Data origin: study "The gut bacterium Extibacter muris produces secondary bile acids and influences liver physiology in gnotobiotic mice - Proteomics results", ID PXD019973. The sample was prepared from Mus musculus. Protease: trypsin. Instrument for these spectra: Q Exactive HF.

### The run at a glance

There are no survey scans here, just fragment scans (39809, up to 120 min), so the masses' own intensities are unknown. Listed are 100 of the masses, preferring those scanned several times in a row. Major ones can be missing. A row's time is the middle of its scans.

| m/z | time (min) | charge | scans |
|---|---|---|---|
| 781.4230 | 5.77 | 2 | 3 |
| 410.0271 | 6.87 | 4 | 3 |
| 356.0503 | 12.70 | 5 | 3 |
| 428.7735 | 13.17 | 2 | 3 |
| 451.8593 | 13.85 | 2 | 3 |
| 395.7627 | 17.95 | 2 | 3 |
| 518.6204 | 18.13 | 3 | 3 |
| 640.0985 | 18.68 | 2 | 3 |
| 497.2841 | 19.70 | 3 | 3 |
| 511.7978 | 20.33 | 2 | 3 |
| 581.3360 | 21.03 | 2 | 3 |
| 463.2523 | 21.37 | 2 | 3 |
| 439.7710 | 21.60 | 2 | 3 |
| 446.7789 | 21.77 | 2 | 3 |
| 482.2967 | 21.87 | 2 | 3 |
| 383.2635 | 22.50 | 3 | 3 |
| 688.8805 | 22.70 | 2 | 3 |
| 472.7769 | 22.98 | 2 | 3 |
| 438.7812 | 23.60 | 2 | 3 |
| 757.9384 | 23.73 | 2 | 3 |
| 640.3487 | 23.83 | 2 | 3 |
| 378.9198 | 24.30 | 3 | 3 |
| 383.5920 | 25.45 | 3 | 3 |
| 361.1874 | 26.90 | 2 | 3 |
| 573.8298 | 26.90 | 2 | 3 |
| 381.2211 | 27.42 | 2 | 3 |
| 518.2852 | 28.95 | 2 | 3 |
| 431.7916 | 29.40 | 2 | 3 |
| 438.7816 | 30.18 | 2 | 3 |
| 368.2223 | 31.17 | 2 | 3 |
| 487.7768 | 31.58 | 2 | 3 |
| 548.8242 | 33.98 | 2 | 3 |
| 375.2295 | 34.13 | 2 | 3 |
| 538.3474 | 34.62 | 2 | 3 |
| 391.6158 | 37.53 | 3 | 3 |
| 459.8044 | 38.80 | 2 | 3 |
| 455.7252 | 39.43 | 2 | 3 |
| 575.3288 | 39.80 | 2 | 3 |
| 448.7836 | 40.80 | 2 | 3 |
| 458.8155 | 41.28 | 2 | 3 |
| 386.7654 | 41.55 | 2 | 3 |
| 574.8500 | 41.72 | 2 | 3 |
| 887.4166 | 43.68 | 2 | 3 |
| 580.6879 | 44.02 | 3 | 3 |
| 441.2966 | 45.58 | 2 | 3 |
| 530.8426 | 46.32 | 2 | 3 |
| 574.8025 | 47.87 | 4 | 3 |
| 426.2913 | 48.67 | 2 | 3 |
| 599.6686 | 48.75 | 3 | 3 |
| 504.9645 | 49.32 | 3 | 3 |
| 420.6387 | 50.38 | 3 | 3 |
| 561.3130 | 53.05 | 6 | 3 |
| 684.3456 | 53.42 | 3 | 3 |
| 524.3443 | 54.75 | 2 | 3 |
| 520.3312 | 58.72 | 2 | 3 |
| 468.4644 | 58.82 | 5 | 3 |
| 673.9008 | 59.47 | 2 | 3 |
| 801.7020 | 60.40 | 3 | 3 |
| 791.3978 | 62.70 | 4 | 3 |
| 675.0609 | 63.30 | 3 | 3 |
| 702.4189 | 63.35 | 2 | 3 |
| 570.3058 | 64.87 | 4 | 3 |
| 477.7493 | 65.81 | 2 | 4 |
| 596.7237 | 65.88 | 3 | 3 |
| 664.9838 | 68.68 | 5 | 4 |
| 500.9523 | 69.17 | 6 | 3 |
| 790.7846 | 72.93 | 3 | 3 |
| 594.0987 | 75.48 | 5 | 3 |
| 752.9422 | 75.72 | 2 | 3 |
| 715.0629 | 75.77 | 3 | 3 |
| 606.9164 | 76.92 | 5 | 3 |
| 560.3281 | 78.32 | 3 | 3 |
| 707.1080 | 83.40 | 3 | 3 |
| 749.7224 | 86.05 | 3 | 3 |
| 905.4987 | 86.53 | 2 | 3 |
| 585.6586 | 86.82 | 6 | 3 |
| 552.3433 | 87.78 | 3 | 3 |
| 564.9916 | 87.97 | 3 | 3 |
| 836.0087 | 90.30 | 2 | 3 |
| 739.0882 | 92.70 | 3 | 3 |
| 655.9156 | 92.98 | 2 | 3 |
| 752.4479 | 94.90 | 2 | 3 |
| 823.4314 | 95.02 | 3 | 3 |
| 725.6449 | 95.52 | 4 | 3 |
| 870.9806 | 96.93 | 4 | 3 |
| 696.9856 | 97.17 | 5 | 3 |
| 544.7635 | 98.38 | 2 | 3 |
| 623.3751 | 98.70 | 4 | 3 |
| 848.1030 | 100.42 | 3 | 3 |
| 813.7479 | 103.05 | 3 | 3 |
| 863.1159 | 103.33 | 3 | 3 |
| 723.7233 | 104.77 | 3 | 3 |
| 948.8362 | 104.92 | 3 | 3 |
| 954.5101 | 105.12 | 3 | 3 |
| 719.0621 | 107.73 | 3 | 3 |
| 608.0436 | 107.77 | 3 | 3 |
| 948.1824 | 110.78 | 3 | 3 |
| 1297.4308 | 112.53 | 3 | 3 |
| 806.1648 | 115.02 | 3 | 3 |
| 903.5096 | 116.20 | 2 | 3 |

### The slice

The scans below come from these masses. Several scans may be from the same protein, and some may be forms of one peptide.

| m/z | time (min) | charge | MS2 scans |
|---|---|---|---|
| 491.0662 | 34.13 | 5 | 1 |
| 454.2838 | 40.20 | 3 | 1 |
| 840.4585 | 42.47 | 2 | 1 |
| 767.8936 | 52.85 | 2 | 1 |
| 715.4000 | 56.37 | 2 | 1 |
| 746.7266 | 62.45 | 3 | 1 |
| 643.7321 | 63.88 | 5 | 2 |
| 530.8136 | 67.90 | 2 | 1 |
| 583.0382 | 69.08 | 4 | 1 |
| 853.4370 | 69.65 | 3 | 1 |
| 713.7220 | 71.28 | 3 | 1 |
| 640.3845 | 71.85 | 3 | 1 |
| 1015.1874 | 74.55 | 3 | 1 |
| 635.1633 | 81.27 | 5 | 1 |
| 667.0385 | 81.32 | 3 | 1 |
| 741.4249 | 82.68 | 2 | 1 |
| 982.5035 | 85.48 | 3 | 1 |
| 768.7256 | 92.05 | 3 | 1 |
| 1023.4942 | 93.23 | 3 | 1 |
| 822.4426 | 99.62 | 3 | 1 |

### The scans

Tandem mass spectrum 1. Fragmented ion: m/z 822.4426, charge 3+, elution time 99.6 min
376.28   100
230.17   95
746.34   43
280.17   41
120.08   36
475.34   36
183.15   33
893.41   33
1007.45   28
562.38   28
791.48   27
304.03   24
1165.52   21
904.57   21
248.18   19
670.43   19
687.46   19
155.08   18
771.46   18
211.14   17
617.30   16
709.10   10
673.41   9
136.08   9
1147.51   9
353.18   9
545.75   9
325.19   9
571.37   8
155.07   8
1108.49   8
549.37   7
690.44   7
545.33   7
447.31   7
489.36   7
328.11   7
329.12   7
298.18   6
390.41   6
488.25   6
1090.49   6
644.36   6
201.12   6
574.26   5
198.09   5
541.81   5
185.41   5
Best match: [+229.1629]-EEEEFNTGPLSVLTQSVK[+229.1629]
Match probability: 99%
Protein: Small nuclear ribonucleoprotein Sm D2 (Snrpd2, P62317)
Ion assignments:
- 376.28: y(1)
- 475.34: y(2)
- 562.38: y(3)
- 690.44: y(4)
- 791.48: y(5)
- 904.57: y(6)
- 488.25: b(2)
- 617.30: b(3)
- 746.34: b(4)
- 893.41: b(5)
- 1007.45: b(6)
- 1108.49: b(7)
- 1165.52: b(8)
- 673.41: y(4)-NH3
- 1090.49: b(7)-H2O
- 1147.51: b(8)-H2O
- 155.08: GP internal
- 183.15: PL-CO internal
- 201.12: LS internal
- 211.14: PL internal
- 280.17: PLS-H2O internal
- 298.18: PLS internal
- 120.08: imm F
- 230.17: tag ion

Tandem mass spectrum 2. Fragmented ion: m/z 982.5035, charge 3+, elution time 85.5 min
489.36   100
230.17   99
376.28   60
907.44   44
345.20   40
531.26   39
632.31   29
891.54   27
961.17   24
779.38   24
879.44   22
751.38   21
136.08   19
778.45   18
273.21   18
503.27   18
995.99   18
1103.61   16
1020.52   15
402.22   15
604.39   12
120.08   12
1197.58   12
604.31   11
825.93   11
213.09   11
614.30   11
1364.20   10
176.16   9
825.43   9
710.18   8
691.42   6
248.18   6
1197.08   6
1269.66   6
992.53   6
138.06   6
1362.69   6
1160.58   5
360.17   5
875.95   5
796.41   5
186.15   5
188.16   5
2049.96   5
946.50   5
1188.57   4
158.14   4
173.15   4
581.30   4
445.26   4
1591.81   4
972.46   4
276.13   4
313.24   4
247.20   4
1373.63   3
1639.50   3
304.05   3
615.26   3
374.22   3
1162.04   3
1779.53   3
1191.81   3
Best match: [+229.1629]-DGETFQLM[+15.9949]GLYGREPDLSSDIK[+229.1629]
Match probability: 99%
Protein: Major urinary protein 11 (Mup11, P04938) (or a close relative)
Ion assignments:
- 376.28: y(1)
- 489.36: y(2)
- 604.39: y(3)
- 691.42: y(4)
- 778.45: y(5)
- 891.54: y(6)
- 1103.61: y(8)
- 345.20: b(1)
- 402.22: b(2)
- 531.26: b(3)
- 632.31: b(4)
- 779.38: b(5)
- 907.44: b(6)
- 1020.52: b(7)
- 1591.81: y(12)-NH3
- 796.41: y(12)-NH3^2
- 614.30: b(4)-H2O
- 1160.58: b(9)-CH4SO
- 374.22: a(2)
- 503.27: a(3)
- 604.31: a(4)
- 751.38: a(5)
- 879.44: a(6)
- 992.53: a(7)
- 961.17: precursor-CH4SO^3
- 213.09: PD internal
- 276.13: FQ internal
- 615.26: PDLSSD internal
- 120.08: imm F
- 136.08: imm Y
- 230.17: tag ion

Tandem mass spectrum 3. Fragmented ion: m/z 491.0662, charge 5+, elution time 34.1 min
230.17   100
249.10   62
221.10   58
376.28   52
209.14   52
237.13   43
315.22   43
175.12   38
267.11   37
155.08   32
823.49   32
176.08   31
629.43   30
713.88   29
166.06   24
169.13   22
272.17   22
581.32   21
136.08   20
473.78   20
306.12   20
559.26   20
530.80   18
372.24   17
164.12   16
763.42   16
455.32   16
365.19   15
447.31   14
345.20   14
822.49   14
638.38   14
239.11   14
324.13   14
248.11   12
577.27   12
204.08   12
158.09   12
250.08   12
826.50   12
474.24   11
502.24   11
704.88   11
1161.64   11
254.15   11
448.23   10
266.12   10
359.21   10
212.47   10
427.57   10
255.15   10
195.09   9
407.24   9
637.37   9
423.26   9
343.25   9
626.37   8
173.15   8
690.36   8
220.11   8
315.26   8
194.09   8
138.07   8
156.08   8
Best match: EHGPVGLVHVGAHTNTTDK[+229.1629]PR
Match probability: 99%
Protein: Guanidino acid hydrolase, mitochondrial (Agmat, A2AS89)
Ion assignments:
- 175.12: y(1)
- 272.17: y(2)
- 629.43: y(3)
- 315.22: y(3)^2
- 423.26: y(5)^2
- 473.78: y(6)^2
- 530.80: y(7)^2
- 1161.64: y(8)
- 581.32: y(8)^2
- 713.88: y(11)^2
- 763.42: y(12)^2
- 267.11: b(2)
- 324.13: b(3)
- 577.27: b(6)
- 690.36: b(7)
- 158.09: y(1)-NH3
- 255.15: y(2)-NH3
- 704.88: y(11)-H2O^2
- 249.10: b(2)-H2O
- 306.12: b(3)-H2O
- 502.24: b(5)-H2O
- 559.26: b(6)-H2O
- 239.11: a(2)
- 254.15: GPV internal
- 266.12: GAH internal
- 365.19: HVGA internal
- 407.24: GLVH internal
- 230.17: tag ion

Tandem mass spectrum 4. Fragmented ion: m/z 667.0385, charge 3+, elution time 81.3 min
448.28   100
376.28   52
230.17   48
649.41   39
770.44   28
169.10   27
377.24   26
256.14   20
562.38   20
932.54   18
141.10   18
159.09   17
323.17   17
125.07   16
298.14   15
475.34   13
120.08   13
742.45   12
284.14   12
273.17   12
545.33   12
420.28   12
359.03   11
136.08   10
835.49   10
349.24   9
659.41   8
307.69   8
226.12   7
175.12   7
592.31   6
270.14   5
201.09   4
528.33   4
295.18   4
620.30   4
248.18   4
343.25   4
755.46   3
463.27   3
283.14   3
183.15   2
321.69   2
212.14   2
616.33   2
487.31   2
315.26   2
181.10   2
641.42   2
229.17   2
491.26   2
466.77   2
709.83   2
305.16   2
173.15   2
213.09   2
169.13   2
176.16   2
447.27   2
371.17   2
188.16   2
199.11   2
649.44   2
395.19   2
Best match: [+229.1629]-FAPPQPAEPWSSVK[+229.1629]
Match probability: 99%
Protein: Carboxylesterase 1F (Ces1f, Q91WU0) (or a close relative)
Ion assignments:
- 376.28: y(1)
- 475.34: y(2)
- 562.38: y(3)
- 649.41: y(4)
- 835.49: y(5)
- 932.54: y(6)
- 466.77: y(6)^2
- 377.24: b(1)
- 448.28: b(2)
- 545.33: b(3)
- 770.44: b(5)
- 349.24: a(1)
- 420.28: a(2)
- 742.45: a(5)
- 141.10: AP-CO internal
- 169.10: AP internal
- 201.09: AE internal
- 226.12: PQ internal
- 256.14: PW-CO internal
- 284.14: PW internal
- 298.14: PAE internal
- 323.17: PPQ internal
- 371.17: PWS internal
- 395.19: PAEP internal
- 491.26: PPQPA internal
- 620.30: PPQPAE internal
- 120.08: imm F
- 159.09: imm W
- 230.17: tag ion

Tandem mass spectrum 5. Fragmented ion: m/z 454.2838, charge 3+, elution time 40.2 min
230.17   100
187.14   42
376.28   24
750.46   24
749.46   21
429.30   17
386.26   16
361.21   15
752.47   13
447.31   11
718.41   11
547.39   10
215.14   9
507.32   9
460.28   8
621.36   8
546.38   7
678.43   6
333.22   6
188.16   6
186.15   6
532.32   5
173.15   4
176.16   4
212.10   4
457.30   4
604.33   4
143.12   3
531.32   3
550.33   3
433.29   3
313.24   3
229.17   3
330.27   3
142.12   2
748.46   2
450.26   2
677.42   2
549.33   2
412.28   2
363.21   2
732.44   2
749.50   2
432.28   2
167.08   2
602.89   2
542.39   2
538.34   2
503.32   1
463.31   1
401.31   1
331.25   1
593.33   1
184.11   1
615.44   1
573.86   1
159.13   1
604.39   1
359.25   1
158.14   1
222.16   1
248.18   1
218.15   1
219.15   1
Best match: TLAK[+229.1629]PNMK[+229.1629]
Match probability: 99%
Protein: Trifunctional enzyme subunit beta, mitochondrial (Hadhb, Q99JY0)
Ion assignments:
- 376.28: y(1)
- 507.32: y(2)
- 621.36: y(3)
- 718.41: y(4)
- 538.34: y(5)^2
- 573.86: y(6)^2
- 215.14: b(2)
- 359.25: y(1)-NH3
- 604.33: y(3)-NH3
- 187.14: a(2)
- 542.39: LAK[+229.1629] internal
- 230.17: tag ion

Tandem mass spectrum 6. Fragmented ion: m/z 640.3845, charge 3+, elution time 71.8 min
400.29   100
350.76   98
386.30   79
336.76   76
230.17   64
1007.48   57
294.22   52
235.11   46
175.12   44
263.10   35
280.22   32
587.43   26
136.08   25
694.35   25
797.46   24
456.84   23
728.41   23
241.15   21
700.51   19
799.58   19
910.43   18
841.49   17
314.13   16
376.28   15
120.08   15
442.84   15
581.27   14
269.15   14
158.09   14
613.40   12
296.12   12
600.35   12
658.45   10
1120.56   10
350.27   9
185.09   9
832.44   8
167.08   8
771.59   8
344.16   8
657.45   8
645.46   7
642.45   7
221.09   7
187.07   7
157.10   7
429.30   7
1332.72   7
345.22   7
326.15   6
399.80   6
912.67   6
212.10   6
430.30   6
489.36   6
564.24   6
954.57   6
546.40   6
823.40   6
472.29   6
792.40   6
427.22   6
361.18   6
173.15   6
Best match: [+229.1629]-K[+229.1629]LVIPSELGYGER
Match probability: 99%
Protein: Peptidyl-prolyl cis-trans isomerase FKBP2 (Fkbp2, P45878)
Ion assignments:
- 175.12: y(1)
- 361.18: y(3)
- 581.27: y(5)
- 694.35: y(6)
- 823.40: y(7)
- 910.43: y(8)
- 1007.48: y(9)
- 1120.56: y(10)
- 1332.72: y(12)
- 587.43: b(1)
- 294.22: b(1)^2
- 700.51: b(2)
- 350.76: b(2)^2
- 799.58: b(3)
- 400.29: b(3)^2
- 912.67: b(4)
- 456.84: b(4)^2
- 613.40: b(7)^2
- 158.09: y(1)-NH3
- 344.16: y(3)-NH3
- 564.24: y(5)-NH3
- 771.59: a(3)
- 157.10: PS-CO internal
- 167.08: PS-H2O internal
- 185.09: PS internal
- 187.07: GE internal
- 221.09: GY internal
- 296.12: PSE-H2O internal
- 314.13: PSE internal
- 427.22: IPSE internal
- 136.08: imm Y
- 230.17: tag ion

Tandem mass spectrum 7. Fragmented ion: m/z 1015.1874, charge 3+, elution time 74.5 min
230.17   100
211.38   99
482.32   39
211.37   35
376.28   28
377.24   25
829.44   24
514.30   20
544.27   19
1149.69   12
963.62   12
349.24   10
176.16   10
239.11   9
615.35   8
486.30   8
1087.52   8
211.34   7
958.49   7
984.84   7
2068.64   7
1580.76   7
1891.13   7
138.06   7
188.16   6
Best match: [+229.1629]-FHTVDEEC[+57.0215]SELSMVADK[+229.1629]TEK[+229.1629] at M+1
Match probability: 90%
Protein: a variant or close relative of Major urinary protein 11 (Mup11, P04938)
Ion assignments:
- 376.28: y(1)
- 963.62: y(4)
- 482.32: y(4)^2
- 1149.69: y(6)
- 377.24: b(1)
- 514.30: b(2)
- 615.35: b(3)
- 829.44: b(5)
- 958.49: b(6)
- 1087.52: b(7)
- 544.27: b(7)^2
- 349.24: a(1)
- 486.30: a(2)
- 239.11: HT internal
- 230.17: tag ion

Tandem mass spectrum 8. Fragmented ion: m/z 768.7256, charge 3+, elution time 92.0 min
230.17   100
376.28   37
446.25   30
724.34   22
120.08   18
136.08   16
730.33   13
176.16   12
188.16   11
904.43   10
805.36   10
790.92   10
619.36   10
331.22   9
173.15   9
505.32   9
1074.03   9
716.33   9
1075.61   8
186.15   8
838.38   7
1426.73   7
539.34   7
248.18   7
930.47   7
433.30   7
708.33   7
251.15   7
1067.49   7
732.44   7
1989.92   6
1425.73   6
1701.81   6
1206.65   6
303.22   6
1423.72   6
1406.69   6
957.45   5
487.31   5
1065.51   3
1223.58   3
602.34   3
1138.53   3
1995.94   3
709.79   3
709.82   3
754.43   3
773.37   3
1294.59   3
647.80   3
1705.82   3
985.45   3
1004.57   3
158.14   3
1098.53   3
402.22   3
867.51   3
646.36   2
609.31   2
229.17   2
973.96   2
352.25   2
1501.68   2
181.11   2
Best match: no reliable match

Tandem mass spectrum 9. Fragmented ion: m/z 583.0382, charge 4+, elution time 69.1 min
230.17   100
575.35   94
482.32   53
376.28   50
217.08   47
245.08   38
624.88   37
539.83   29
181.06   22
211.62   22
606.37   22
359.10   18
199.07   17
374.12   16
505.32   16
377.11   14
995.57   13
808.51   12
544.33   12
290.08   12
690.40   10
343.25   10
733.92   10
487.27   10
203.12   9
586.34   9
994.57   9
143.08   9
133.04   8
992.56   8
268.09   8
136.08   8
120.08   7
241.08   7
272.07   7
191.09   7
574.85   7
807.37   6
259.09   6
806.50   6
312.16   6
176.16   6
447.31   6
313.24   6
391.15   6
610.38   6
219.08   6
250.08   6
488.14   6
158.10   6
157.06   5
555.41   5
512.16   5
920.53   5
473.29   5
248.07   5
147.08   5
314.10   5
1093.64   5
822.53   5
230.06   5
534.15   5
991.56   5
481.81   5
Best match: DEEC[+57.0215]SELSMVADK[+229.1629]TEK[+229.1629]
Match probability: 99%
Protein: Major urinary protein 11 (Mup11, P04938) (or a close relative)
Ion assignments:
- 376.28: y(1)
- 505.32: y(2)
- 606.37: y(3)
- 482.32: y(4)^2
- 539.83: y(5)^2
- 575.35: y(6)^2
- 624.88: y(7)^2
- 690.40: y(8)^2
- 733.92: y(9)^2
- 245.08: b(2)
- 374.12: b(3)
- 534.15: b(4)
- 217.08: a(2)
- 191.09: SM-CO internal
- 219.08: SM internal
- 230.06: C[+57.0215]S-H2O internal
- 241.08: EE-H2O internal
- 248.07: C[+57.0215]S internal
- 259.09: EE internal
- 272.07: EC[+57.0215]-H2O internal
- 290.08: EC[+57.0215] internal
- 359.10: EC[+57.0215]S-H2O internal
- 377.11: EC[+57.0215]S internal
- 473.29: DK[+229.1629] internal
- 544.33: ADK[+229.1629] internal
- 133.04: imm C(cam)
- 230.17: tag ion

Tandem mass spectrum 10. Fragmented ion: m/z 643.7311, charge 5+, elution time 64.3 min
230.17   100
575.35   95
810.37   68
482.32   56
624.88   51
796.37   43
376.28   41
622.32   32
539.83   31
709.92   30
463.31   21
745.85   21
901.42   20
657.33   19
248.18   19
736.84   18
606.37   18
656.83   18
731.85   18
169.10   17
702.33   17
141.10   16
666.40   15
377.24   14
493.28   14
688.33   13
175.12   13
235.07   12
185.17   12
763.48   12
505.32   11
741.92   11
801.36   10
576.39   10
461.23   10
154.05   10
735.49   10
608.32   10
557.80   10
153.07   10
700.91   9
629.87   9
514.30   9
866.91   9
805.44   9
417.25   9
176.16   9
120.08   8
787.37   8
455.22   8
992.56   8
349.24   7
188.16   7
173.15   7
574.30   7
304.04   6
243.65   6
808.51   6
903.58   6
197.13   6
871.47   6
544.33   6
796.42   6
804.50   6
Relative to scan 9, the neutral mass is about 885.50 Da heavier. The peaks in common include that scan's y(1), y(2), y(3), y(4)^2, y(5)^2, y(6)^2 and y(7)^2.
Best match: [+229.1629]-FHTVRDEEC[+57.0215]SELSM[+15.9949]VADK[+229.1629]TEK[+229.1629]
Match probability: 99%
Protein: Major urinary protein 11 (Mup11, P04938) (or a close relative)
Ion assignments:
- 376.28: y(1)
- 505.32: y(2)
- 606.37: y(3)
- 482.32: y(4)^2
- 539.83: y(5)^2
- 575.35: y(6)^2
- 624.88: y(7)^2
- 741.92: y(9)^2
- 377.24: b(1)
- 514.30: b(2)
- 493.28: b(6)^2
- 557.80: b(7)^2
- 622.32: b(8)^2
- 702.33: b(9)^2
- 745.85: b(10)^2
- 810.37: b(11)^2
- 866.91: b(12)^2
- 709.92: y(9)-CH4SO^2
- 736.84: b(10)-H2O^2
- 801.36: b(11)-H2O^2
- 901.42: b(13)-H2O^2
- 349.24: a(1)
- 235.07: SM[+15.9949] internal
- 544.33: ADK[+229.1629] internal
- 120.08: imm F
- 230.17: tag ion

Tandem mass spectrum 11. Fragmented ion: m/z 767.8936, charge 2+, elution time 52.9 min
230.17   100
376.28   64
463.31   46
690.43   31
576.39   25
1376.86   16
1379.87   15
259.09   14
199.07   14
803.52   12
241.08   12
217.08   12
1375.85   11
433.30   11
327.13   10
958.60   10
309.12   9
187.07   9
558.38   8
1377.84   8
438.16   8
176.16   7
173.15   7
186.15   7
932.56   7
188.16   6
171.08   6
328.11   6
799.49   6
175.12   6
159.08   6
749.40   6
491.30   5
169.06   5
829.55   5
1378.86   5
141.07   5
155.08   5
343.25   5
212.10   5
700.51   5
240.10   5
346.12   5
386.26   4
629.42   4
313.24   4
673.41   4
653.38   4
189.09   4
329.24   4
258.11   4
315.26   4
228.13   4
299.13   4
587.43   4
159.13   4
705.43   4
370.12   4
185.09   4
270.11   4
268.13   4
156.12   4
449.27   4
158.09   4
Best match: EGASEEEINLSK[+229.1629]
Match probability: 99%
Protein: Carboxylesterase 1F (Ces1f, Q91WU0) (or a close relative)
Ion assignments:
- 376.28: y(1)
- 463.31: y(2)
- 576.39: y(3)
- 690.43: y(4)
- 803.52: y(5)
- 932.56: y(6)
- 187.07: b(2)
- 258.11: b(3)
- 558.38: y(3)-H2O
- 673.41: y(4)-NH3
- 169.06: b(2)-H2O
- 240.10: b(3)-H2O
- 327.13: b(4)-H2O
- 159.08: a(2)
- 328.11: SEE-H2O internal
- 346.12: SEE internal
- 230.17: tag ion

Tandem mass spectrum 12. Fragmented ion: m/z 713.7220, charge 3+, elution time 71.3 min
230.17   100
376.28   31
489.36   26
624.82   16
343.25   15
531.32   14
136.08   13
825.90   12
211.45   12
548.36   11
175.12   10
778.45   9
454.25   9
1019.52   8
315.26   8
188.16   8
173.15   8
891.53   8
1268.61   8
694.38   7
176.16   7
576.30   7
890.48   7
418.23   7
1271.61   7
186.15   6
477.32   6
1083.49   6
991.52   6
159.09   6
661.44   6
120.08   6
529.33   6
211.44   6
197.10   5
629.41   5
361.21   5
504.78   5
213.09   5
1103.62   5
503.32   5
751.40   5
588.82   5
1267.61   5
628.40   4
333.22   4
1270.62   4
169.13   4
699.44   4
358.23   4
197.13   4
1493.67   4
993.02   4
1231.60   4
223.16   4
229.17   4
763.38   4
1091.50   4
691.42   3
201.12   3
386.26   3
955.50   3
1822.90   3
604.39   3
Relative to scan 2, this peptide measures about 806.34 Da lighter. The peaks in common include that scan's y(1), y(2), y(3), y(4), y(5), y(6) and y(8).
Best match: [+229.1629]-MGLYGREPDLSSDIK[+229.1629]
Match probability: 99%
Protein: Major urinary protein 11 (Mup11, P04938) (or a close relative)
Ion assignments:
- 376.28: y(1)
- 489.36: y(2)
- 604.39: y(3)
- 691.42: y(4)
- 778.45: y(5)
- 891.53: y(6)
- 1103.62: y(8)
- 361.21: b(1)
- 418.23: b(2)
- 531.32: b(3)
- 694.38: b(4)
- 751.40: b(5)
- 454.25: b(6)^2
- 624.82: b(9)^2
- 825.90: b(13)^2
- 890.48: b(6)-NH3
- 1019.52: b(7)-NH3
- 1231.60: b(9)-NH3
- 333.22: a(1)
- 503.32: a(3)
- 136.08: imm Y
- 230.17: tag ion

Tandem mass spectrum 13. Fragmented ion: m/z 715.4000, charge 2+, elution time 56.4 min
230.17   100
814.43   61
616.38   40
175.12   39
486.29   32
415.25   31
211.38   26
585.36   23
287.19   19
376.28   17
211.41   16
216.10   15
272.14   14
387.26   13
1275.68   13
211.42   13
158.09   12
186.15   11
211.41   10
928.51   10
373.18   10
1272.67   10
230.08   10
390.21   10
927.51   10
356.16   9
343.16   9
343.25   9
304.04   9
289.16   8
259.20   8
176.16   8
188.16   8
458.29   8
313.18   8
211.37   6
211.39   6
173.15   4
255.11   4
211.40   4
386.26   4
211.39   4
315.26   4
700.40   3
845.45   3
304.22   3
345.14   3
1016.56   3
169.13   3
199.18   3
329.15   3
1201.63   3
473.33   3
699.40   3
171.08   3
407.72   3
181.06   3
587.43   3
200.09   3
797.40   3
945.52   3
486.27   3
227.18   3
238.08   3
Best match: [+229.1629]-GQAVNDLITNR
Match probability: 99%
Protein: Carboxylesterase 1F (Ces1f, Q91WU0)
Ion assignments:
- 175.12: y(1)
- 289.16: y(2)
- 390.21: y(3)
- 616.38: y(5)
- 845.45: y(7)
- 287.19: b(1)
- 415.25: b(2)
- 486.29: b(3)
- 585.36: b(4)
- 699.40: b(5)
- 814.43: b(6)
- 927.51: b(7)
- 158.09: y(1)-NH3
- 272.14: y(2)-NH3
- 373.18: y(3)-NH3
- 486.27: y(4)-NH3
- 797.40: b(6)-NH3
- 259.20: a(1)
- 387.26: a(2)
- 458.29: a(3)
- 199.18: LI-CO internal
- 216.10: TN internal
- 227.18: LI internal
- 230.08: ND internal
- 329.15: VND internal
- 343.16: NDL internal
- 230.17: tag ion
- 928.51: b(7)+i

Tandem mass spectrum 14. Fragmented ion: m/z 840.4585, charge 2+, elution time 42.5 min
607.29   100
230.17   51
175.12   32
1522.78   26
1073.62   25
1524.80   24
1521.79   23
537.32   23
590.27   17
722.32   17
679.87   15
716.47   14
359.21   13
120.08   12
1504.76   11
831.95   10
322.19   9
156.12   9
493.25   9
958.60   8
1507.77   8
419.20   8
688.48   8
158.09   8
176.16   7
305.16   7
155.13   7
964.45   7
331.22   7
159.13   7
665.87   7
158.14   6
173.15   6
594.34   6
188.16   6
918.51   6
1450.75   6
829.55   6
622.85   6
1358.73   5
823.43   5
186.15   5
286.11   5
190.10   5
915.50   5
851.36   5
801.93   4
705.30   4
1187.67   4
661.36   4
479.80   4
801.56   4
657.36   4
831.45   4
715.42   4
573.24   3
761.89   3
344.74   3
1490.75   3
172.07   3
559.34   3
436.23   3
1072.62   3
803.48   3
Best match: [+229.1629]-EK[+229.1629]IEDNGNFR
Match probability: 99%
Protein: Major urinary protein 11 (Mup11, P04938) (or a close relative)
Ion assignments:
- 175.12: y(1)
- 322.19: y(2)
- 436.23: y(3)
- 493.25: y(4)
- 607.29: y(5)
- 722.32: y(6)
- 851.36: y(7)
- 964.45: y(8)
- 661.36: y(9)^2
- 359.21: b(1)
- 716.47: b(2)
- 829.55: b(3)
- 958.60: b(4)
- 1073.62: b(5)
- 537.32: b(5)^2
- 1187.67: b(6)
- 594.34: b(6)^2
- 622.85: b(7)^2
- 1358.73: b(8)
- 679.87: b(8)^2
- 158.09: y(1)-NH3
- 305.16: y(2)-NH3
- 419.20: y(3)-NH3
- 590.27: y(5)-NH3
- 705.30: y(6)-NH3
- 331.22: a(1)
- 688.48: a(2)
- 801.56: a(3)
- 831.45: precursor-H2O^2
- 831.95: precursor-NH3^2
- 172.07: NG internal
- 286.11: NGN internal
- 715.42: K[+229.1629]IED internal
- 120.08: imm F
- 230.17: tag ion

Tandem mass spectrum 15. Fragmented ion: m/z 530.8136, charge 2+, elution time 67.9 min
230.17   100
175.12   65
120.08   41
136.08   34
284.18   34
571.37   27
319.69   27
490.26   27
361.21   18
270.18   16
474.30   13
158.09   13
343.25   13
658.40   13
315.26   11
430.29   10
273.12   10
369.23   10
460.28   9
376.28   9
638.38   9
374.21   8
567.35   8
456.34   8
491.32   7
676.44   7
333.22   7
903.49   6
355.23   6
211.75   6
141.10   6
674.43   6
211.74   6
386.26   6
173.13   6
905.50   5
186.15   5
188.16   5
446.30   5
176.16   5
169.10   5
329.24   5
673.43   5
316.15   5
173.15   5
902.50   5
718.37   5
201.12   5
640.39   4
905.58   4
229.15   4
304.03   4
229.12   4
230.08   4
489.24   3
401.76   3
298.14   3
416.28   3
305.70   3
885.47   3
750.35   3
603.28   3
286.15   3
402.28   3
Best match: [+229.1629]-ILDSLDR
Match probability: 95%
Protein: Aldo-keto reductase family 1, member C19 (Akr1c19, G3X9Y6)
Ion assignments:
- 175.12: y(1)
- 490.26: y(4)
- 718.37: y(6)
- 343.25: b(1)
- 456.34: b(2)
- 571.37: b(3)
- 658.40: b(4)
- 158.09: y(1)-NH3
- 273.12: y(2)-NH3
- 640.39: b(4)-H2O
- 315.26: a(1)
- 298.14: LDS-H2O internal
- 316.15: LDS internal
- 230.17: tag ion

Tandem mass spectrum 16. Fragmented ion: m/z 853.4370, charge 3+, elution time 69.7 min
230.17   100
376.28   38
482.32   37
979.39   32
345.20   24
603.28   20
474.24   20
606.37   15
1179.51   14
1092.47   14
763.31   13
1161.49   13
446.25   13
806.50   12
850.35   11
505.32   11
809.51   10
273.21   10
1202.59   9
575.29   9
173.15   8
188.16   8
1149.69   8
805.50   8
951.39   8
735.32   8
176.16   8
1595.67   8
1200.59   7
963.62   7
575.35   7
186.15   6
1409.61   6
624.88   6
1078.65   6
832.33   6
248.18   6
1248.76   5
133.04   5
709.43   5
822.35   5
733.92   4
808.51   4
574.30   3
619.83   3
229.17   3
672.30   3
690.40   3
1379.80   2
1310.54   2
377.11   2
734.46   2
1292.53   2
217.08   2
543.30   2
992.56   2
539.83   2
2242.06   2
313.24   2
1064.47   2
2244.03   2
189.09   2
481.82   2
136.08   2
Relative to scan 9, the neutral mass is about 229.17 Da heavier. Shared peaks include that scan's y(2), y(3), y(4)^2, y(5)^2, y(6)^2, y(7)^2, y(8)^2 and y(9)^2. Shifted by that mass: scan 9's b(2) to 474.24, b(3) to 603.28, b(4) to 763.31.
Best match: [+229.1629]-DEEC[+57.0215]SELSMVADK[+229.1629]TEK[+229.1629]
Match probability: 99%
Protein: Major urinary protein 11 (Mup11, P04938) (or a close relative)
Ion assignments:
- 376.28: y(1)
- 505.32: y(2)
- 606.37: y(3)
- 963.62: y(4)
- 482.32: y(4)^2
- 1078.65: y(5)
- 539.83: y(5)^2
- 1149.69: y(6)
- 575.35: y(6)^2
- 1248.76: y(7)
- 624.88: y(7)^2
- 1379.80: y(8)
- 690.40: y(8)^2
- 733.92: y(9)^2
- 345.20: b(1)
- 474.24: b(2)
- 603.28: b(3)
- 763.31: b(4)
- 850.35: b(5)
- 979.39: b(6)
- 1092.47: b(7)
- 1179.51: b(8)
- 1310.54: b(9)
- 1409.61: b(10)
- 1595.67: b(12)
- 832.33: b(5)-H2O
- 1161.49: b(8)-H2O
- 1292.53: b(9)-H2O
- 446.25: a(2)
- 575.29: a(3)
- 735.32: a(4)
- 822.35: a(5)
- 951.39: a(6)
- 1064.47: a(7)
- 189.09: SE-CO internal
- 217.08: SE internal
- 377.11: EC[+57.0215]S internal
- 133.04: imm C(cam)
- 230.17: tag ion

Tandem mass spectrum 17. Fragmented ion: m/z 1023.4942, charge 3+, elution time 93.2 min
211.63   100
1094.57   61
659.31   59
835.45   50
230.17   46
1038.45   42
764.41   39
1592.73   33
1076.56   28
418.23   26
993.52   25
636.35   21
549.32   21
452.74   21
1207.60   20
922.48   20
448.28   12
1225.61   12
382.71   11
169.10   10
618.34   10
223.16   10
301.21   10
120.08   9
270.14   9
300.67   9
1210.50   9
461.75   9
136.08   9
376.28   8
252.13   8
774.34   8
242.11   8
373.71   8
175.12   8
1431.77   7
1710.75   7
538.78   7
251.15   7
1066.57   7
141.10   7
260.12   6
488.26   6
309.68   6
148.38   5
Best match: no confident match

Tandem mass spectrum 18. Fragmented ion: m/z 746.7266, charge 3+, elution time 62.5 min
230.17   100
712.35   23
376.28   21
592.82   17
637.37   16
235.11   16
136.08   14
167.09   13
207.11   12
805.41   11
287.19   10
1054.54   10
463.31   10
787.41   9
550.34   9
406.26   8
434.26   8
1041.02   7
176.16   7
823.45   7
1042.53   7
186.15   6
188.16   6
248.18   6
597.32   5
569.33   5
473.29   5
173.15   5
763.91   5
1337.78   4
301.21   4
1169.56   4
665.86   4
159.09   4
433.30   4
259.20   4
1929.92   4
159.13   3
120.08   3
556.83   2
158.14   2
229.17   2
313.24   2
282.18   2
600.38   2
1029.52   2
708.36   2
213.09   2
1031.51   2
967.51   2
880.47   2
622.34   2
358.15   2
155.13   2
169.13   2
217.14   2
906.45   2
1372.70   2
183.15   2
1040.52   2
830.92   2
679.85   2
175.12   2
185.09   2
Best match: [+229.1629]-GFYDK[+229.1629]DSSGWSSSK[+229.1629]
Match probability: 99%
Protein: ATP-dependent RNA helicase DDX3X (Ddx3x, Q62167)
Ion assignments:
- 376.28: y(1)
- 463.31: y(2)
- 550.34: y(3)
- 637.37: y(4)
- 823.45: y(5)
- 880.47: y(6)
- 967.51: y(7)
- 1054.54: y(8)
- 1169.56: y(9)
- 763.91: y(10)^2
- 287.19: b(1)
- 434.26: b(2)
- 597.32: b(3)
- 712.35: b(4)
- 592.82: b(6)^2
- 679.85: b(8)^2
- 708.36: b(9)^2
- 259.20: a(1)
- 406.26: a(2)
- 569.33: a(3)
- 473.29: DK[+229.1629] internal
- 120.08: imm F
- 136.08: imm Y
- 159.09: imm W
- 230.17: tag ion

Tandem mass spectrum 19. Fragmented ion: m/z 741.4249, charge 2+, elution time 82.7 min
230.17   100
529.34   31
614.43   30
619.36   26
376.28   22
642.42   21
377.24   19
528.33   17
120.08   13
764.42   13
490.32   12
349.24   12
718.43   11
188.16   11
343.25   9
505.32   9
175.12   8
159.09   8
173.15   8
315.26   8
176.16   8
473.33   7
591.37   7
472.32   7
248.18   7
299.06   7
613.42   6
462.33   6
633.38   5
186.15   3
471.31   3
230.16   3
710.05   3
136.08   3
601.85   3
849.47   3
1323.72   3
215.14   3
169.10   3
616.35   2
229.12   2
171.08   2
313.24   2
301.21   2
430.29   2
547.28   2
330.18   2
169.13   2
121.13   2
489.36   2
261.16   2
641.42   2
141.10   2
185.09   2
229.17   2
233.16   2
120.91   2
Best match: [+229.1629]-FLEVMQEK[+229.1629]
Match probability: 99%
Protein: Golgin subfamily A member 2 (Golga2, Q921M4)
Ion assignments:
- 376.28: y(1)
- 505.32: y(2)
- 633.38: y(3)
- 764.42: y(4)
- 377.24: b(1)
- 490.32: b(2)
- 619.36: b(3)
- 718.43: b(4)
- 849.47: b(5)
- 616.35: y(3)-NH3
- 472.32: b(2)-H2O
- 349.24: a(1)
- 462.33: a(2)
- 591.37: a(3)
- 120.08: imm F
- 230.17: tag ion

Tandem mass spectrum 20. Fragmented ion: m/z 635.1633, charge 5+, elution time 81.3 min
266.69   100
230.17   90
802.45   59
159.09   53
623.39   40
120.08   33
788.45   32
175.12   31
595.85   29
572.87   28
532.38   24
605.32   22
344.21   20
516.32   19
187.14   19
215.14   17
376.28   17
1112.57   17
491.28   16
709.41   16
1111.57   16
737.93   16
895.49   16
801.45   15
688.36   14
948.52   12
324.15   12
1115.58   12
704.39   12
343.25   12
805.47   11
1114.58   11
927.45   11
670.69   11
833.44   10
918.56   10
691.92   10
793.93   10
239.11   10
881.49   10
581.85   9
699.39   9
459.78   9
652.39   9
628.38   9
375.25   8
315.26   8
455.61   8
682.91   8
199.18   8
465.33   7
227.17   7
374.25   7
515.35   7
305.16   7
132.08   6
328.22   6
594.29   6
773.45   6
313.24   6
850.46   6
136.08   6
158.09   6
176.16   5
Best match: [+229.1629]-NFNVEK[+229.1629]INGEWHTIILASDK[+229.1629]R
Match probability: 99%
Protein: Major urinary protein 11 (Mup11, P04938) (or a close relative)
Ion assignments:
- 175.12: y(1)
- 532.38: y(2)
- 266.69: y(2)^2
- 805.47: y(5)
- 918.56: y(6)
- 459.78: y(6)^2
- 516.32: y(7)^2
- 572.87: y(8)^2
- 623.39: y(9)^2
- 691.92: y(10)^2
- 344.21: b(1)
- 491.28: b(2)
- 605.32: b(3)
- 704.39: b(4)
- 833.44: b(5)
- 595.85: b(6)^2
- 652.39: b(7)^2
- 709.41: b(8)^2
- 737.93: b(9)^2
- 802.45: b(10)^2
- 895.49: b(11)^2
- 158.09: y(1)-NH3
- 515.35: y(2)-NH3
- 788.45: y(5)-NH3
- 682.91: y(10)-H2O^2
- 793.93: b(10)-NH3^2
- 187.14: TI-CO internal
- 199.18: II-CO internal
- 215.14: TI internal
- 227.17: II internal
- 239.11: HT internal
- 324.15: WH internal
- 328.22: TII internal
- 120.08: imm F
- 159.09: imm W
- 230.17: tag ion

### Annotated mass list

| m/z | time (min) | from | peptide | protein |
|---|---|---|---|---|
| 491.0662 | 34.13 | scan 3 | EHGPVGLVHVGAHTNTTDK[+229.1629]PR | Agmat |
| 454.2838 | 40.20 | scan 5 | TLAK[+229.1629]PNMK[+229.1629] | Hadhb |
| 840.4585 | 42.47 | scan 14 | [+229.1629]-EK[+229.1629]IEDNGNFR | Mup11 (or a close relative) |
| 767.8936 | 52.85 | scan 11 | EGASEEEINLSK[+229.1629] | Ces1f (or a close relative) |
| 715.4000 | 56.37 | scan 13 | [+229.1629]-GQAVNDLITNR | Ces1f |
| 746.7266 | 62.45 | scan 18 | [+229.1629]-GFYDK[+229.1629]DSSGWSSSK[+229.1629] | Ddx3x |
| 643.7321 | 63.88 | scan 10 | [+229.1629]-FHTVRDEEC[+57.0215]SELSM[+15.9949]VADK[+229.1629]TEK[+229.1629] | Mup11 (or a close relative) |
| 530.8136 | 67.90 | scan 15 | [+229.1629]-ILDSLDR | Akr1c19 |
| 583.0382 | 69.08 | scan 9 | DEEC[+57.0215]SELSMVADK[+229.1629]TEK[+229.1629] | Mup11 (or a close relative) |
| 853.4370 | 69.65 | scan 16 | [+229.1629]-DEEC[+57.0215]SELSMVADK[+229.1629]TEK[+229.1629] | Mup11 (or a close relative) |
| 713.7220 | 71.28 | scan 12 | [+229.1629]-MGLYGREPDLSSDIK[+229.1629] | Mup11 (or a close relative) |
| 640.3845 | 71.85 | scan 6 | [+229.1629]-K[+229.1629]LVIPSELGYGER | Fkbp2 |
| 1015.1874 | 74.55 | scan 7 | [+229.1629]-FHTVDEEC[+57.0215]SELSMVADK[+229.1629]TEK[+229.1629] at M+1 | a variant or close relative of Mup11 |
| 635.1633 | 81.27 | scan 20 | [+229.1629]-NFNVEK[+229.1629]INGEWHTIILASDK[+229.1629]R | Mup11 (or a close relative) |
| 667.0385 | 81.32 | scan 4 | [+229.1629]-FAPPQPAEPWSSVK[+229.1629] | Ces1f (or a close relative) |
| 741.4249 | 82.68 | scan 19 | [+229.1629]-FLEVMQEK[+229.1629] | Golga2 |
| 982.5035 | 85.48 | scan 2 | [+229.1629]-DGETFQLM[+15.9949]GLYGREPDLSSDIK[+229.1629] | Mup11 (or a close relative) |
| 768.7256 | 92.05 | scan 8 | not assigned | - |
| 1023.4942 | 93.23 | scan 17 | not assigned | - |
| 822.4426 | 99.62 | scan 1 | [+229.1629]-EEEEFNTGPLSVLTQSVK[+229.1629] | Snrpd2 |

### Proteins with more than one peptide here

- Scans 2, 7, 9, 10, 12, 14, 16 and 20: 7 peptides of Major urinary protein 11 (Mup11, P04938) or of its close relatives.
- Scans 4, 11 and 13: 3 peptides of Carboxylesterase 1F (Ces1f, Q91WU0). These scans cover residues 65-78, 94-104 and 481-492 of its 561 residues. 2 of the peptides could also come from a close relative.